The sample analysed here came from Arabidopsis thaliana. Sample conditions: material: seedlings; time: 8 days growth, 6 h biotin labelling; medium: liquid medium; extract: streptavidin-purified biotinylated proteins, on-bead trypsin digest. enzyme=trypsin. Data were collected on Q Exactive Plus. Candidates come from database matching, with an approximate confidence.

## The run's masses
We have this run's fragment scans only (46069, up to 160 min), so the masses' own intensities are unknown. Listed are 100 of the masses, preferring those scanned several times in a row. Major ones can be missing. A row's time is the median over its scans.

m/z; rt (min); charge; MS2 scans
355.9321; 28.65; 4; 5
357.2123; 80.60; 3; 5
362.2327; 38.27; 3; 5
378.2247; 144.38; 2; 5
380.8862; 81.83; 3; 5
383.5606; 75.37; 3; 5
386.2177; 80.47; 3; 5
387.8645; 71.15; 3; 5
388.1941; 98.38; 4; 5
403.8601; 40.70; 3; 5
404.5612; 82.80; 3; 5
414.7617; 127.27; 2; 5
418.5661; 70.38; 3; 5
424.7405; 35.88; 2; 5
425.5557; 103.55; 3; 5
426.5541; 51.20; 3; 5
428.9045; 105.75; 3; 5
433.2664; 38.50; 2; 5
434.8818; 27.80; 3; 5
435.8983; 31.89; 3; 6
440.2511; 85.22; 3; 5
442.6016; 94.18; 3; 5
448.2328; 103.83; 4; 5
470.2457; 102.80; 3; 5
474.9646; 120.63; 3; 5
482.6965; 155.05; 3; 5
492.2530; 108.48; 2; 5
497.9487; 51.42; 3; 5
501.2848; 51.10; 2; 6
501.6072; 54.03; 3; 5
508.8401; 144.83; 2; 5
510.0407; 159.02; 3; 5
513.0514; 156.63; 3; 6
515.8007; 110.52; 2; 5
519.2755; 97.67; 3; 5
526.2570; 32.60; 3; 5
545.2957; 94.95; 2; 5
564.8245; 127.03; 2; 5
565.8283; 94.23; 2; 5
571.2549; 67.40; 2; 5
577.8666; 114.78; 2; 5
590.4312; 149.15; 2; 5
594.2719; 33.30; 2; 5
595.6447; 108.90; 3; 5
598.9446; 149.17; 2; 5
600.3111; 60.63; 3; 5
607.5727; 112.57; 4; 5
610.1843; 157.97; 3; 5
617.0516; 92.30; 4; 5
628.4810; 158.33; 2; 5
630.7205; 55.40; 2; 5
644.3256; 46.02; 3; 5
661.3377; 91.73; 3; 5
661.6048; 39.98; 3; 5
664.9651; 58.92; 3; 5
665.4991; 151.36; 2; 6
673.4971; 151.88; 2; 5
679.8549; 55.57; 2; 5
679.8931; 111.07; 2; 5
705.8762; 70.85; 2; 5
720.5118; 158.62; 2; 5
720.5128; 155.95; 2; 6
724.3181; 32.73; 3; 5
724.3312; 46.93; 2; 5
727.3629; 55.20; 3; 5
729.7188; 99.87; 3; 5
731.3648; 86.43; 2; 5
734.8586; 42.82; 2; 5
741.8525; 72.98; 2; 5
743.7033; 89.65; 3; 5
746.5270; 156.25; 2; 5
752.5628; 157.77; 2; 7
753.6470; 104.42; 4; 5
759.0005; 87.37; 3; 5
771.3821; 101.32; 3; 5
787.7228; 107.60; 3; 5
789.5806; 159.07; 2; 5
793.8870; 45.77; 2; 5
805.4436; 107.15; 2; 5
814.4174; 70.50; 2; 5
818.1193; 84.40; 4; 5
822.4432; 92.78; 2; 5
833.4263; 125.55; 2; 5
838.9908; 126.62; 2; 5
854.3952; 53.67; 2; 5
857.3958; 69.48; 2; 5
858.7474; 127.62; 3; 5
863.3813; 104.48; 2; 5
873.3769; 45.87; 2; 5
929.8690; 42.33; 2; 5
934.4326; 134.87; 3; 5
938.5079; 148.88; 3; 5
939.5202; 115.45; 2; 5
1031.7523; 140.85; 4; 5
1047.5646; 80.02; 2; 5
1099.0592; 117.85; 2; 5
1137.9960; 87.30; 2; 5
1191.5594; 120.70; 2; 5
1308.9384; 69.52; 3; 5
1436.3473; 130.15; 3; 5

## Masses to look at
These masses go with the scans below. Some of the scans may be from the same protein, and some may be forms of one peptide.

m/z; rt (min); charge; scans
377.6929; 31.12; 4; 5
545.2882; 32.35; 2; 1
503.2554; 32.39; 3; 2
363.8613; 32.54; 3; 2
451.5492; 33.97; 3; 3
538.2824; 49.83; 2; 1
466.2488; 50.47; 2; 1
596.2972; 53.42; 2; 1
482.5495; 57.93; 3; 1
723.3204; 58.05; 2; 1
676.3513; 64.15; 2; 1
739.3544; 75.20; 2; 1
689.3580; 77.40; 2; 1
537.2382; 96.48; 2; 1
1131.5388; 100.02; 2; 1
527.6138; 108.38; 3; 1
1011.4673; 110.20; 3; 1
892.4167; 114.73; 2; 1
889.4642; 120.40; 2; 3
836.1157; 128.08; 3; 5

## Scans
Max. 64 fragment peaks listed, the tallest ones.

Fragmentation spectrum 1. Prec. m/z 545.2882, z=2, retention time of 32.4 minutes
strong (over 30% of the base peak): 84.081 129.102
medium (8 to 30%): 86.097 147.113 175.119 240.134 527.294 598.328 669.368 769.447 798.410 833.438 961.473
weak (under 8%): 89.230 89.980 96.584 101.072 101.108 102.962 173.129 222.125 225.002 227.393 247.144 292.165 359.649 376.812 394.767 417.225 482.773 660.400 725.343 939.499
Candidate: KYEAAPSAPR
Estimated probability: 0.99
From: BRISC and BRCA1-A complex member 2 (MDH9.17, Q5XF81)
Ions assigned: 84.081 -> imm(K-NH3), 101.108 -> a1, 175.119 -> y1, 240.134 -> internal AAP, 292.165 -> b2, 527.294 -> y5, 598.328 -> y6, 669.368 -> y7, 798.410 -> y8, 961.473 -> y9

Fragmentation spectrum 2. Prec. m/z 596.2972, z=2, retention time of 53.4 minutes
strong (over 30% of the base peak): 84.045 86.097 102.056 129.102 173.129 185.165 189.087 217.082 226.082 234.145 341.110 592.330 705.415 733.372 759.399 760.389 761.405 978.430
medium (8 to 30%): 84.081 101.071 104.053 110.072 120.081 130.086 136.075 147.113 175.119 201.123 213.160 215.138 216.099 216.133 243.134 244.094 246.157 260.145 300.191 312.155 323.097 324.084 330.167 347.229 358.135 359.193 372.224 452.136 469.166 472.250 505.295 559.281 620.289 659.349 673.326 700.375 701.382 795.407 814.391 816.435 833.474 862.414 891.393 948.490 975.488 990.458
Candidate: ENDQISSAISK
Estimated probability: 0.99
From: Serine/threonine-protein kinase VPS15 (VPS15, Q9M0E5)
Ions assigned: 84.045 -> imm(E-H2O), 84.081 -> imm(K-NH3), 86.097 -> imm(L/I), 101.071 -> imm(Q), 102.056 -> a1, 129.102 -> y1-H2O, 130.086 -> y1-NH3, 147.113 -> y1, 216.099 -> a2, 216.133 -> y2-H2O, 226.082 -> b2-H2O, 234.145 -> y2, 244.094 -> b2, 341.110 -> b3-H2O, 347.229 -> y3, 358.135 -> internal NDQ, 359.193 -> internal ISSA, 469.166 -> b4-H2O, 505.295 -> y5, 592.330 -> y6, 705.415 -> y7, 833.474 -> y8, 948.490 -> y9
Another precursor seems to contribute: VLSMSNSPEAR, charge 2, m/z 595.80; its peaks: 175.119 -> y1, 213.160 -> b2, 246.157 -> y2, 300.191 -> b3, 472.250 -> y4, 559.281 -> y5, 673.326 -> y6, 891.393 -> y8, 978.430 -> y9

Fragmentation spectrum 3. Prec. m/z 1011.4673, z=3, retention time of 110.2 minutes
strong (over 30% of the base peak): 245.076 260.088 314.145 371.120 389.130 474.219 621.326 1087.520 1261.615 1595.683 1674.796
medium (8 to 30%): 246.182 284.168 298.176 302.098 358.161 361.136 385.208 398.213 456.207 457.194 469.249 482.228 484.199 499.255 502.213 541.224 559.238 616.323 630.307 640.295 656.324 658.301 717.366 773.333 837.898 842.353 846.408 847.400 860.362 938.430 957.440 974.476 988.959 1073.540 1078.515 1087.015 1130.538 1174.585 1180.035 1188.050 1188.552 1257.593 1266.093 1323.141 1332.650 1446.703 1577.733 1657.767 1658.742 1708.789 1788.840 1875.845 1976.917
Candidate: SGDEIGVDSPVTSNPMNASTVQETFANHK
Estimated probability: 0.99
From: Serine/threonine-protein kinase VPS15 (VPS15, Q9M0E5)
Ions assigned: 245.076 -> internal DE, 260.088 -> b3, 284.168 -> y2, 298.176 -> internal PVT, 302.098 -> internal GDE, 358.161 -> internal DEI, 361.136 -> a4, 371.120 -> b4-H2O, 385.208 -> internal IGVD, 389.130 -> b4, 398.213 -> y3, 469.249 -> y4, 474.219 -> a5, 484.199 -> b5-H2O, 502.213 -> b5, 541.224 -> b6-H2O, 559.238 -> b6, 616.323 -> y5, 630.307 -> a7, 640.295 -> b7-H2O, 658.301 -> b7, 717.366 -> y6, 773.333 -> b8, 837.898 -> y15^2, 842.353 -> b9-H2O, 846.408 -> y7, 860.362 -> b9, 938.430 -> y17^2, 957.440 -> y8-NH3, 974.476 -> y8, 988.959 -> y18^2, 1073.540 -> y9, 1078.515 -> y20-NH3^2, 1087.015 -> y20^2, 1087.520 -> y20^2+i, 1130.538 -> y21^2, 1174.585 -> y10, 1188.050 -> y22^2, 1188.552 -> y22^2+i, 1257.593 -> y24-NH3^2, 1261.615 -> y11, 1266.093 -> y24^2, 1332.650 -> y12, 1446.703 -> y13, 1577.733 -> y14, 1657.767 -> y15-NH3, 1674.796 -> y15, 1788.840 -> y16, 1875.845 -> y17, 1976.917 -> y18

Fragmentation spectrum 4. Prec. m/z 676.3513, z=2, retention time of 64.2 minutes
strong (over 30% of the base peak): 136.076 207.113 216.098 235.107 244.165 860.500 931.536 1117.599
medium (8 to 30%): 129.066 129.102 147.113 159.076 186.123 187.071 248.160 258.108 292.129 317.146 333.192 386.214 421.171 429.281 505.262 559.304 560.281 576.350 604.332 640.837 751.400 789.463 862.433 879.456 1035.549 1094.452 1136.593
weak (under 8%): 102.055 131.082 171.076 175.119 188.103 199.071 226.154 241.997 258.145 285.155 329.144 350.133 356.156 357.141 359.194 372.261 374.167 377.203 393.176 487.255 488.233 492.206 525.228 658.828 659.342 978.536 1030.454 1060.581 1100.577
Candidate: TNTGVQFVQETK
Estimated probability: 0.90
From: Serine/threonine-protein kinase VPS15 (VPS15, Q9M0E5)
Ions assigned: 102.055 -> imm(E), 129.102 -> y1-H2O, 147.113 -> y1, 188.103 -> a2, 199.071 -> b2-NH3, 216.098 -> b2, 248.160 -> y2, 258.145 -> internal TGV, 285.155 -> internal GVQ, 317.146 -> b3, 356.156 -> b4-H2O, 357.141 -> b4-NH3, 359.194 -> y3-H2O, 374.167 -> b4, 377.203 -> y3, 487.255 -> y4-H2O, 488.233 -> y4-NH3, 505.262 -> y4, 604.332 -> y5, 751.400 -> y6, 862.433 -> y7-NH3, 879.456 -> y7, 1035.549 -> y9, 1136.593 -> y10

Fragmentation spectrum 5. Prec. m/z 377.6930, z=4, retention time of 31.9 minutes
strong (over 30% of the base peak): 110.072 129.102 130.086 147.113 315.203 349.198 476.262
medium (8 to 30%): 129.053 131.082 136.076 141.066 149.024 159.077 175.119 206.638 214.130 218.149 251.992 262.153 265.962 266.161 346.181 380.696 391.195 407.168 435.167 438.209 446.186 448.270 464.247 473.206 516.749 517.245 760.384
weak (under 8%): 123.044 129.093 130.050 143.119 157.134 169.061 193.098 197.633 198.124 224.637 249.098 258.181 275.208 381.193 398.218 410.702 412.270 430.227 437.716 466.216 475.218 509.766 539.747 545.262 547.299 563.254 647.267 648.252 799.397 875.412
Candidate: RGYVASNSKDDPAK
Estimated probability: 0.99
From: Elongation factor 1-alpha 1 (A1, P0DH99)
Ions assigned: 129.102 -> y1-H2O, 130.086 -> y1-NH3, 136.076 -> imm(Y), 147.113 -> y1, 214.130 -> b2, 218.149 -> y2, 315.203 -> y3, 349.198 -> a3, 380.696 -> y7^2, 391.195 -> internal GYVA, 430.227 -> y4, 437.716 -> y8^2, 446.186 -> internal SKDD, 448.270 -> a4, 476.262 -> b4, 516.749 -> y10^2, 545.262 -> y5, 547.299 -> b5, 760.384 -> y7

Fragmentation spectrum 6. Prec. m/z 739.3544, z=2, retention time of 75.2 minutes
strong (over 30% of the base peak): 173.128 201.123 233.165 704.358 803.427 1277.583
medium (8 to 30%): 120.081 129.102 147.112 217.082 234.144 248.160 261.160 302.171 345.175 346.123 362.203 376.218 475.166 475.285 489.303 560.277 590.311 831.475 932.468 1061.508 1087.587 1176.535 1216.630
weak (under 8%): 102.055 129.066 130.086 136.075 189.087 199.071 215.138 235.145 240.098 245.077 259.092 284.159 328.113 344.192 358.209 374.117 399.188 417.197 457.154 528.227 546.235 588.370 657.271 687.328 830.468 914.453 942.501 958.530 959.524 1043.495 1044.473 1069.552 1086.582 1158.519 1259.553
Candidate: SLTDEEVNDLQSK
Estimated probability: 0.99
From: Phenylalanine--tRNA ligase, chloroplastic/mitochondrial (At3g58140, Q94K73)
Ions assigned: 102.055 -> imm(E), 129.102 -> y1-H2O, 130.086 -> y1-NH3, 147.112 -> y1, 173.128 -> a2, 189.087 -> internal TD-CO, 199.071 -> internal TD-H2O, 201.123 -> b2, 215.138 -> internal LT, 217.082 -> internal TD, 234.144 -> y2, 245.077 -> internal DE, 259.092 -> internal EE, 284.159 -> b3-H2O, 302.171 -> b3, 328.113 -> internal TDE-H2O, 344.192 -> y3-H2O, 345.175 -> y3-NH3, 346.123 -> internal TDE, 362.203 -> y3, 374.117 -> internal DEE, 399.188 -> b4-H2O, 417.197 -> b4, 475.166 -> internal TDEE, 475.285 -> y4, 528.227 -> b5-H2O, 546.235 -> b5, 590.311 -> y5, 657.271 -> b6-H2O, 687.328 -> y6-NH3, 704.358 -> y6, 803.427 -> y7, 914.453 -> y8-H2O, 932.468 -> y8, 1043.495 -> y9-H2O, 1044.473 -> y9-NH3, 1061.508 -> y9, 1158.519 -> y10-H2O, 1176.535 -> y10, 1277.583 -> y11
Another precursor seems to contribute: FLEQQNQVLQTK, charge 2, m/z 738.40; its peaks: 248.160 -> y2, 261.160 -> b2, 376.218 -> y3, 489.303 -> y4, 588.370 -> y5, 830.468 -> y7, 958.530 -> y8, 1086.582 -> y9

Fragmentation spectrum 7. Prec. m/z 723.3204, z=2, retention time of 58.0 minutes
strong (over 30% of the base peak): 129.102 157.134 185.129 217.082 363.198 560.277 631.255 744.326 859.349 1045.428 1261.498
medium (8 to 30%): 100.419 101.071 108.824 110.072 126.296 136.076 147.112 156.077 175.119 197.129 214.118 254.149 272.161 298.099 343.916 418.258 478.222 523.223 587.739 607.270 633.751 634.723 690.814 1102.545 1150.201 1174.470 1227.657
Candidate: ALSEWDHEDSTR
Estimated probability: 0.99
From: BRISC and BRCA1-A complex member 2 (MDH9.17, Q5XF81)
Ions assigned: 110.072 -> imm(H), 157.134 -> a2, 175.119 -> y1, 185.129 -> b2, 217.082 -> internal SE, 254.149 -> b3-H2O, 272.161 -> b3, 363.198 -> y3, 478.222 -> y4, 523.223 -> y8^2, 587.739 -> y9^2, 607.270 -> y5, 631.255 -> y10^2, 744.326 -> y6, 859.349 -> y7, 1045.428 -> y8, 1174.470 -> y9, 1261.498 -> y10

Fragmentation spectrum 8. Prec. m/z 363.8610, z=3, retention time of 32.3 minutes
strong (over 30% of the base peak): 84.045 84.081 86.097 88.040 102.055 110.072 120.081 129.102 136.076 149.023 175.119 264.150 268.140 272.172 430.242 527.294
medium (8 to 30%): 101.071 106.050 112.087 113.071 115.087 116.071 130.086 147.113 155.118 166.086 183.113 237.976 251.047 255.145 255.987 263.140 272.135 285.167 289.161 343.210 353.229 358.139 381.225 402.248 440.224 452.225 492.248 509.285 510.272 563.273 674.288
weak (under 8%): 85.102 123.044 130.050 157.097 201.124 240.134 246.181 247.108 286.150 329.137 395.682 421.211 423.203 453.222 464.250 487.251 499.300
Candidate: KYEAAPSAPR
Estimated probability: 0.99
From: BRISC and BRCA1-A complex member 2 (MDH9.17, Q5XF81)
Ions assigned: 84.045 -> imm(E-H2O), 84.081 -> imm(K-NH3), 102.055 -> imm(E), 112.087 -> imm(R-NH3), 136.076 -> imm(Y), 175.119 -> y1, 240.134 -> internal AAP, 255.145 -> y2-NH3, 264.150 -> y5^2, 272.172 -> y2, 343.210 -> y3, 421.211 -> b3, 430.242 -> y4, 464.250 -> a4, 492.248 -> b4, 509.285 -> y5-H2O, 510.272 -> y5-NH3, 527.294 -> y5

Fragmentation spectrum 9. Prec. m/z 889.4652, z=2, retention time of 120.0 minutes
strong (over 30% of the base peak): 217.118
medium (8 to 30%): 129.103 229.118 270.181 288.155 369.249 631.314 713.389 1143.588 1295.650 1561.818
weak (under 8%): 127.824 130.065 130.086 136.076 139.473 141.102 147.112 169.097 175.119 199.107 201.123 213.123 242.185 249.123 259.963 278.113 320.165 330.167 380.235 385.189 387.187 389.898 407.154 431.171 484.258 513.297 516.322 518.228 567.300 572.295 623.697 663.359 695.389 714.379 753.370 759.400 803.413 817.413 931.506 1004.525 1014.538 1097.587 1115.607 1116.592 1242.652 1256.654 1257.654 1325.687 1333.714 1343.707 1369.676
Candidate: VETGMIKPGMVVTFAPT
Estimated probability: 0.99
From: Elongation factor 1-alpha 1 (A1, P0DH99)
Ions assigned: 141.102 -> internal AP-CO, 169.097 -> internal AP, 199.107 -> y2-H2O, 201.123 -> a2, 217.118 -> y2, 229.118 -> b2, 242.185 -> internal IK, 249.123 -> internal TF, 288.155 -> y3, 330.167 -> b3, 385.189 -> internal PGMV, 387.187 -> b4, 484.258 -> internal PGMVV, 518.228 -> b5, 572.295 -> b11^2, 631.314 -> b6, 663.359 -> b13-H2O^2, 759.400 -> b7, 1143.588 -> b11, 1242.652 -> b12, 1325.687 -> b13-H2O, 1343.707 -> b13, 1561.818 -> b15

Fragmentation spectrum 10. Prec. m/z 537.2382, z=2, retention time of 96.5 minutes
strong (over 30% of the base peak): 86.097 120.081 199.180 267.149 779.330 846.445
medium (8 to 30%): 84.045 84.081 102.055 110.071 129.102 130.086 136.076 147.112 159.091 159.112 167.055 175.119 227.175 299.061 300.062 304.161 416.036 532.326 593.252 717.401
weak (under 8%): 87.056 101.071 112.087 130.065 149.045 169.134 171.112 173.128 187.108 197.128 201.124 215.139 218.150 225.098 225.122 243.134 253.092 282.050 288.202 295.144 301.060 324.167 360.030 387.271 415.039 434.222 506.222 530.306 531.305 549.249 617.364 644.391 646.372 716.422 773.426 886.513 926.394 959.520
Candidate: FFWSSDER
Estimated probability: 0.99
From: Phenylalanine--tRNA ligase, chloroplastic/mitochondrial (At3g58140, Q94K73)
Ions assigned: 84.045 -> imm(E-H2O), 102.055 -> imm(E), 112.087 -> imm(R-NH3), 120.081 -> imm(F), 159.091 -> imm(W), 175.119 -> y1, 267.149 -> a2, 295.144 -> b2, 304.161 -> y2, 506.222 -> y4, 593.252 -> y5, 779.330 -> y6, 926.394 -> y7

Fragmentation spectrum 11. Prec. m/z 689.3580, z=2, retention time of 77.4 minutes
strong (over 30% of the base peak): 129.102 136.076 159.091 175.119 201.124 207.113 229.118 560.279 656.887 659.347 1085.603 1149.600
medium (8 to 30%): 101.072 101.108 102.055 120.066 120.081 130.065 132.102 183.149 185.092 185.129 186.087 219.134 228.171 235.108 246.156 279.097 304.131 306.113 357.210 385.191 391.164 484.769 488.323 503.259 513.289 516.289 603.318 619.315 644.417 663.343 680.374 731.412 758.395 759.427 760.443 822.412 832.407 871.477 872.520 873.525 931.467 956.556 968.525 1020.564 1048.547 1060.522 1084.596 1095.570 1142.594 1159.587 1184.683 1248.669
Candidate: VETGM[Oxidation]IKPGMVVT
Estimated probability: 0.98
From: Elongation factor 1-alpha 1 (A1, P0DH99)
Ions assigned: 101.108 -> imm(K), 102.055 -> y1-H2O, 120.066 -> y1, 201.124 -> a2, 219.134 -> y2, 229.118 -> b2, 306.113 -> internal TGM[Oxidation], 385.191 -> internal PGMV, 603.318 -> y6, 731.412 -> y7, 1048.547 -> y10, 1060.522 -> b10, 1085.603 -> y11-CH4SO, 1149.600 -> y11, 1159.587 -> b11

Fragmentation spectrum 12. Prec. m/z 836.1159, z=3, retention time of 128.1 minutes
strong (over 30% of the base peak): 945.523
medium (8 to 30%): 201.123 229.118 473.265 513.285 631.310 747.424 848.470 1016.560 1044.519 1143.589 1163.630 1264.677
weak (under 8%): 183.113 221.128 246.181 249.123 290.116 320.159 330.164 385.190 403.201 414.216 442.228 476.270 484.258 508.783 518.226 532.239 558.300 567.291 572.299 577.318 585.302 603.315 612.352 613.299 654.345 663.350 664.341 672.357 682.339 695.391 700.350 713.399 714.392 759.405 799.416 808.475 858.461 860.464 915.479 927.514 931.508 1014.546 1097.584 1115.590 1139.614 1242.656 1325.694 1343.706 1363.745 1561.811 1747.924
Against scan 9, the neutral mass is about 728.41 Da heavier. Recurring here: scan 9's b5, b6, b7, b11, b11^2, b12, b13 and b15. Moved by the same mass: that scan's y2 to 945.523 (y9 here), y3 to 1016.560 (y10 here).
Candidate: VETGMIKPGMVVTFAPTGLTTEVK
Estimated probability: 0.99
From: Elongation factor 1-alpha 1 (A1, P0DH99)
Ions assigned: 201.123 -> a2, 221.128 -> internal TF-CO, 229.118 -> b2, 246.181 -> y2, 249.123 -> internal TF, 290.116 -> internal TGM, 320.159 -> internal TFA, 330.164 -> b3, 385.190 -> internal PGMV, 403.201 -> internal TGMI, 414.216 -> internal KPGM, 473.265 -> y9^2, 476.270 -> y4, 484.258 -> internal PGMVV, 508.783 -> y10^2, 518.226 -> b5, 572.299 -> b11^2, 577.318 -> y5, 585.302 -> internal PGMVVT, 603.315 -> a6, 613.299 -> b6-H2O, 631.310 -> b6, 663.350 -> b13-H2O^2, 672.357 -> b13^2, 747.424 -> y7, 759.405 -> b7, 848.470 -> y8, 927.514 -> y9-H2O, 945.523 -> y9, 1016.560 -> y10, 1044.519 -> b10, 1115.590 -> a11, 1139.614 -> y22^2, 1143.589 -> b11, 1163.630 -> y11, 1242.656 -> b12, 1264.677 -> y12, 1325.694 -> b13-H2O, 1343.706 -> b13, 1363.745 -> y13, 1561.811 -> b15, 1747.924 -> y17

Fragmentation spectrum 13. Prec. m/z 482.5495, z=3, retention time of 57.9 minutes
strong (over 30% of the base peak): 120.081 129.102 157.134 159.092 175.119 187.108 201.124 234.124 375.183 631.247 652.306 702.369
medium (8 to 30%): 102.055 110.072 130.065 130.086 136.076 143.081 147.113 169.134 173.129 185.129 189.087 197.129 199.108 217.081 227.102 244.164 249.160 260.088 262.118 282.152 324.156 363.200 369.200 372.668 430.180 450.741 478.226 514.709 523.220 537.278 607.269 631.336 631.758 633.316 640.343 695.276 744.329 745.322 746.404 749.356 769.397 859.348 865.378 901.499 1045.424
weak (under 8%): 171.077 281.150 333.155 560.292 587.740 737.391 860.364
Same neutral mass as scan 7, at another charge and at about the same time. The peaks in common include that scan's y3, y4, y5, y6, y7, y8, y8^2 and y9^2.
Candidate: ALSEWDHEDSTR
Estimated probability: 0.99
From: BRISC and BRCA1-A complex member 2 (MDH9.17, Q5XF81)
Ions assigned: 102.055 -> imm(E), 110.072 -> imm(H), 157.134 -> a2, 159.092 -> imm(W), 175.119 -> y1, 185.129 -> b2, 244.164 -> a3, 363.200 -> y3, 372.668 -> y6^2, 430.180 -> y7^2, 478.226 -> y4, 514.709 -> y8-NH3^2, 523.220 -> y8^2, 587.740 -> y9^2, 607.269 -> y5, 744.329 -> y6, 859.348 -> y7, 1045.424 -> y8

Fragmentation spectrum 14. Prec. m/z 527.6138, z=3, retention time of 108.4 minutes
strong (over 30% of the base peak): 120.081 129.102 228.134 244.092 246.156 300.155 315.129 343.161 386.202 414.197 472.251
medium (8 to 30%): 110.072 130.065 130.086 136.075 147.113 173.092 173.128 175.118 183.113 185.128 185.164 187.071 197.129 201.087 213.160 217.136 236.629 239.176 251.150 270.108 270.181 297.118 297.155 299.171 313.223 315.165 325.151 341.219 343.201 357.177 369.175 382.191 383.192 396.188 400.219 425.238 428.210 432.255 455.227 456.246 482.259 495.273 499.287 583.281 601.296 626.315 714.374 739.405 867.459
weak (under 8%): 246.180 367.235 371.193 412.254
Candidate: MILHMIQLEPEAR
Estimated probability: 0.99
From: Serine/threonine-protein kinase VPS15 (VPS15, Q9M0E5)
Ions assigned: 110.072 -> imm(H), 175.118 -> y1, 217.136 -> a2, 236.629 -> y4^2, 246.156 -> y2, 371.193 -> internal QLE, 382.191 -> internal LHM, 455.227 -> y4-NH3, 472.251 -> y4, 482.259 -> b8-NH3^2, 495.273 -> b4, 583.281 -> y5-H2O, 601.296 -> y5, 626.315 -> b5, 714.374 -> y6, 739.405 -> b6, 867.459 -> b7

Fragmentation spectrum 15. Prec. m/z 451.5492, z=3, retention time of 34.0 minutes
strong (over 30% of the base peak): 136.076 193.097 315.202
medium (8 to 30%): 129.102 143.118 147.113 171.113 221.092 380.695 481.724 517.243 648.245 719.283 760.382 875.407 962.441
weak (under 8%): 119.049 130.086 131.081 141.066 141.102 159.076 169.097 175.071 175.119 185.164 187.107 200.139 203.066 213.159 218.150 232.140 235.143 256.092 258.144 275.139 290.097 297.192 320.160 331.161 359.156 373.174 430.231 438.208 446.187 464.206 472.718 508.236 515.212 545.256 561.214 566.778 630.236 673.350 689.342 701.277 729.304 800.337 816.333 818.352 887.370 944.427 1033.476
Relative to scan 5, this peptide measures about 155.12 Da lighter. The peaks in common include scan 5's y1, y2, y3, y4, y5, y7 and y7^2.
Candidate: GYVASN[Deamidated]SKDDPAK
Estimated probability: 0.99
From: Elongation factor 1-alpha 1 (A1, P0DH99)
Ions assigned: 129.102 -> y1-H2O, 130.086 -> y1-NH3, 131.081 -> internal AS-CO, 136.076 -> imm(Y), 141.066 -> internal AS-H2O, 141.102 -> internal PA-CO, 143.118 -> internal VA-CO, 147.113 -> y1, 159.076 -> internal AS, 169.097 -> internal PA, 171.113 -> internal VA, 175.071 -> internal SN[Deamidated]-CO, 193.097 -> a2, 200.139 -> y2-H2O, 203.066 -> internal SN[Deamidated], 218.150 -> y2, 221.092 -> b2, 258.144 -> internal VAS, 290.097 -> internal SN[Deamidated]S, 297.192 -> y3-H2O, 315.202 -> y3, 320.160 -> b3, 331.161 -> internal N[Deamidated]SK, 359.156 -> internal KDD, 373.174 -> internal VASN[Deamidated], 380.695 -> y7^2, 430.231 -> y4, 438.208 -> y8^2, 446.187 -> internal N[Deamidated]SKD, 472.718 -> y9-H2O^2, 481.724 -> y9^2, 508.236 -> y10-H2O^2, 517.243 -> y10^2, 545.256 -> y5, 566.778 -> y11^2, 673.350 -> y6, 760.382 -> y7, 875.407 -> y8, 944.427 -> y9-H2O, 962.441 -> y9, 1033.476 -> y10

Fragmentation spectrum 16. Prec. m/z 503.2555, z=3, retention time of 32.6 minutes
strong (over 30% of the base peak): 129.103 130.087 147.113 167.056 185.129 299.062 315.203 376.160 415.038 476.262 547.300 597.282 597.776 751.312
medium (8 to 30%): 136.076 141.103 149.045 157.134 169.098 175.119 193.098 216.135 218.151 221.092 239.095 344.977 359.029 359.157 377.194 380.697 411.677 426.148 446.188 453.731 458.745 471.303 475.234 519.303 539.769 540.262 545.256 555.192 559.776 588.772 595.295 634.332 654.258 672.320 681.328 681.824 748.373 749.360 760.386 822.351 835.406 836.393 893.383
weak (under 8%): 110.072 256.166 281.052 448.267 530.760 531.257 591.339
Same neutral mass as scan 5, in a different charge state. Shared peaks include scan 5's b4, b5, y1, y2, y3, y5, y7 and y7^2.
Candidate: RGYVASNSKDDPAK
Estimated probability: 0.99
From: Elongation factor 1-alpha 1 (A1, P0DH99)
Ions assigned: 129.103 -> y1-H2O, 130.087 -> y1-NH3, 136.076 -> imm(Y), 147.113 -> y1, 218.151 -> y2, 315.203 -> y3, 359.157 -> internal KDD, 377.194 -> b3, 380.697 -> y7^2, 446.188 -> internal SKDD, 448.267 -> a4, 476.262 -> b4, 519.303 -> a5, 530.760 -> b10-H2O^2, 531.257 -> b10-NH3^2, 539.769 -> b10^2, 545.256 -> y5, 547.300 -> b5, 588.772 -> b11-NH3^2, 597.282 -> b11^2, 634.332 -> b6, 672.320 -> b13-H2O^2, 681.328 -> b13^2, 681.824 -> b13^2+i, 748.373 -> b7, 760.386 -> y7, 835.406 -> b8

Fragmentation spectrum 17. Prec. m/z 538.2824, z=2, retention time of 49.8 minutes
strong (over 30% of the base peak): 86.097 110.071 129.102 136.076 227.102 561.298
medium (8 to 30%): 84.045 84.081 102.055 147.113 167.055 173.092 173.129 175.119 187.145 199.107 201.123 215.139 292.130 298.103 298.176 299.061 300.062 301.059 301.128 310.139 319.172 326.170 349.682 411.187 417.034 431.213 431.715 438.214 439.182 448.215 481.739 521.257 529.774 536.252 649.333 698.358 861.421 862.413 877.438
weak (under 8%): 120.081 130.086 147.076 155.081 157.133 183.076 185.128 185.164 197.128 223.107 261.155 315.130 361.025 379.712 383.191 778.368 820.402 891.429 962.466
Candidate: LTYHLEGSR
Estimated probability: 0.99
From: Serine/threonine-protein kinase VPS15 (VPS15, Q9M0E5)
Ions assigned: 84.045 -> imm(E-H2O), 86.097 -> imm(L/I), 102.055 -> imm(E), 110.071 -> imm(H), 136.076 -> imm(Y), 175.119 -> y1, 187.145 -> a2, 197.128 -> b2-H2O, 215.139 -> b2, 301.128 -> internal YH, 319.172 -> y3, 349.682 -> y6^2, 431.213 -> y7^2, 431.715 -> y7^2+i, 448.215 -> y4, 481.739 -> y8^2, 561.298 -> y5, 698.358 -> y6, 861.421 -> y7, 962.466 -> y8

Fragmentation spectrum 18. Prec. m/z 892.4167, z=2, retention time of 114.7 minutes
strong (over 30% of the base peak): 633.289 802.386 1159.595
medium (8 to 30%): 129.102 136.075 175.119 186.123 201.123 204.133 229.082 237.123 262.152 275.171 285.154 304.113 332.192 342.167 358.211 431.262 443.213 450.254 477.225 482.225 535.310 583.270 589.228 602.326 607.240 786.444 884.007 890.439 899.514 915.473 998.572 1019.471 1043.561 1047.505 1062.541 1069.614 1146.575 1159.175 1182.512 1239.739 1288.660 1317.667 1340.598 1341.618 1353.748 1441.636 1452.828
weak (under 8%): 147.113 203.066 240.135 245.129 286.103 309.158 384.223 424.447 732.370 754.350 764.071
Candidate: SDTYGTPFLPVEGNMR
Estimated probability: 0.99
From: Serine/threonine-protein kinase VPS15 (VPS15, Q9M0E5)
Ions assigned: 136.075 -> imm(Y), 175.119 -> y1, 203.066 -> b2, 286.103 -> b3-H2O, 304.113 -> b3, 358.211 -> internal PFL, 477.225 -> y4, 607.240 -> b6-H2O, 802.386 -> y7, 915.473 -> y8, 1062.541 -> y9, 1159.595 -> y10, 1317.667 -> y12
Another precursor seems to contribute: RPATFLNVVALGNVGAGK, charge 2, m/z 892.51; its peaks: 147.113 -> y1, 204.133 -> y2, 275.171 -> y3, 332.192 -> y4, 431.262 -> y5, 602.326 -> y7, 786.444 -> y9, 899.514 -> b8, 998.572 -> b9, 1069.614 -> b10, 1452.828 -> b14

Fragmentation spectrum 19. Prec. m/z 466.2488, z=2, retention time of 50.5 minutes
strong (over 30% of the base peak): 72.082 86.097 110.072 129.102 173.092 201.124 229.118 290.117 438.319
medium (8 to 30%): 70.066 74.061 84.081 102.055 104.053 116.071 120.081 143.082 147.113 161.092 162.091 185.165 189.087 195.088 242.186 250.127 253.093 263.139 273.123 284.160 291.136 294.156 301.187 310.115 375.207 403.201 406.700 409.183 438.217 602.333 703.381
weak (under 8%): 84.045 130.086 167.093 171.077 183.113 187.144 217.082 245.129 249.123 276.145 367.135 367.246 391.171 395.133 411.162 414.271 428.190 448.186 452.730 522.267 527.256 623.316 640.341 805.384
Relative to scan 11, this peptide measures about 446.22 Da lighter. The peaks in common include scan 11's b2. Shifted by that mass: scan 11's y10 to 602.333 (y6 here), y11 to 703.381 (y7 here).
Candidate: VETGMIKPG
Estimated probability: 0.99
From: Elongation factor 1-alpha 1 (A1, P0DH99)
Ions assigned: 70.066 -> imm(P), 72.082 -> imm(V), 74.061 -> imm(T), 84.045 -> imm(E-H2O), 84.081 -> imm(K-NH3), 86.097 -> imm(L/I), 102.055 -> imm(E), 104.053 -> imm(M), 173.092 -> y2, 201.124 -> a2, 229.118 -> b2, 284.160 -> y3-NH3, 290.117 -> internal TGM, 301.187 -> y3, 403.201 -> internal TGMI, 414.271 -> y4, 602.333 -> y6, 703.381 -> y7

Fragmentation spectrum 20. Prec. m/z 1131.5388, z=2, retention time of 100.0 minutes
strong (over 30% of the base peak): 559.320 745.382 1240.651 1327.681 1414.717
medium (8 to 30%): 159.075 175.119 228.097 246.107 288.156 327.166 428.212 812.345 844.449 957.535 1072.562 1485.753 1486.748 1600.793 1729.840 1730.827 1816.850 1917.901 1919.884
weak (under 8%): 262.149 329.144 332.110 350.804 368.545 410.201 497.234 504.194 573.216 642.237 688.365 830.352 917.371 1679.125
Candidate: SASVTSEDASSPADLVGEPSLSR
Estimated probability: 0.99
From: Serine/threonine-protein kinase VPS15 (VPS15, Q9M0E5)
Ions assigned: 159.075 -> b2, 175.119 -> y1, 228.097 -> b3-H2O, 246.107 -> b3, 262.149 -> y2, 288.156 -> internal SVT, 327.166 -> b4-H2O, 332.110 -> internal SED, 428.212 -> b5-H2O, 559.320 -> y5, 688.365 -> y6, 745.382 -> y7, 830.352 -> b9-H2O, 844.449 -> y8, 957.535 -> y9, 1072.562 -> y10, 1240.651 -> y12, 1327.681 -> y13, 1414.717 -> y14, 1485.753 -> y15, 1486.748 -> y15+i, 1600.793 -> y16, 1729.840 -> y17, 1816.850 -> y18, 1917.901 -> y19

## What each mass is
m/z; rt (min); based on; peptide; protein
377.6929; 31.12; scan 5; RGYVASNSKDDPAK; A1
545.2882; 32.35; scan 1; KYEAAPSAPR; MDH9.17
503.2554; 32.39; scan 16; RGYVASNSKDDPAK; A1
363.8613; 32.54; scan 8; KYEAAPSAPR; MDH9.17
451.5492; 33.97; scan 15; GYVASN[Deamidated]SKDDPAK; A1
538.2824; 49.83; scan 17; LTYHLEGSR; VPS15
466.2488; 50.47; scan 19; VETGMIKPG; A1
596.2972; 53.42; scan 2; ENDQISSAISK; VPS15
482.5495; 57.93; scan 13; ALSEWDHEDSTR; MDH9.17
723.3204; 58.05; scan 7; ALSEWDHEDSTR; MDH9.17
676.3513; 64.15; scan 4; TNTGVQFVQETK; VPS15
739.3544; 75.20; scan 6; SLTDEEVNDLQSK; At3g58140
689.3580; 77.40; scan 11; VETGM[Oxidation]IKPGMVVT; A1
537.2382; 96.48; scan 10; FFWSSDER; At3g58140
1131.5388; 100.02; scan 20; SASVTSEDASSPADLVGEPSLSR; VPS15
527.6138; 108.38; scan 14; MILHMIQLEPEAR; VPS15
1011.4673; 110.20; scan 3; SGDEIGVDSPVTSNPMNASTVQETFANHK; VPS15
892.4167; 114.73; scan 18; SDTYGTPFLPVEGNMR; VPS15
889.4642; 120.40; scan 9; VETGMIKPGMVVTFAPT; A1
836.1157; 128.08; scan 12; VETGMIKPGMVVTFAPTGLTTEVK; A1

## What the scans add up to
- Scans 1, 7, 8 and 13: 2 peptides of BRISC and BRCA1-A complex member 2 (MDH9.17, Q5XF81). These scans cover residues 102-113 and 206-215 of its 382 residues.
- Scans 2, 3, 4, 14, 17, 18 and 20: 7 peptides of Serine/threonine-protein kinase VPS15 (VPS15, Q9M0E5). These scans cover residues 272-284, 342-370, 423-438, 1015-1025, 1037-1059, 1123-1131 and 1428-1439 of its 1494 residues.
- Scans 5, 9, 11, 12, 15, 16 and 19: 6 peptides of Elongation factor 1-alpha 1 (A1, P0DH99). These scans cover residues 255-278 and 310-323 of its 449 residues.
- Scans 6 and 10: 2 peptides of Phenylalanine--tRNA ligase, chloroplastic/mitochondrial (At3g58140, Q94K73). These scans cover residues 313-320 and 403-415 of its 429 residues.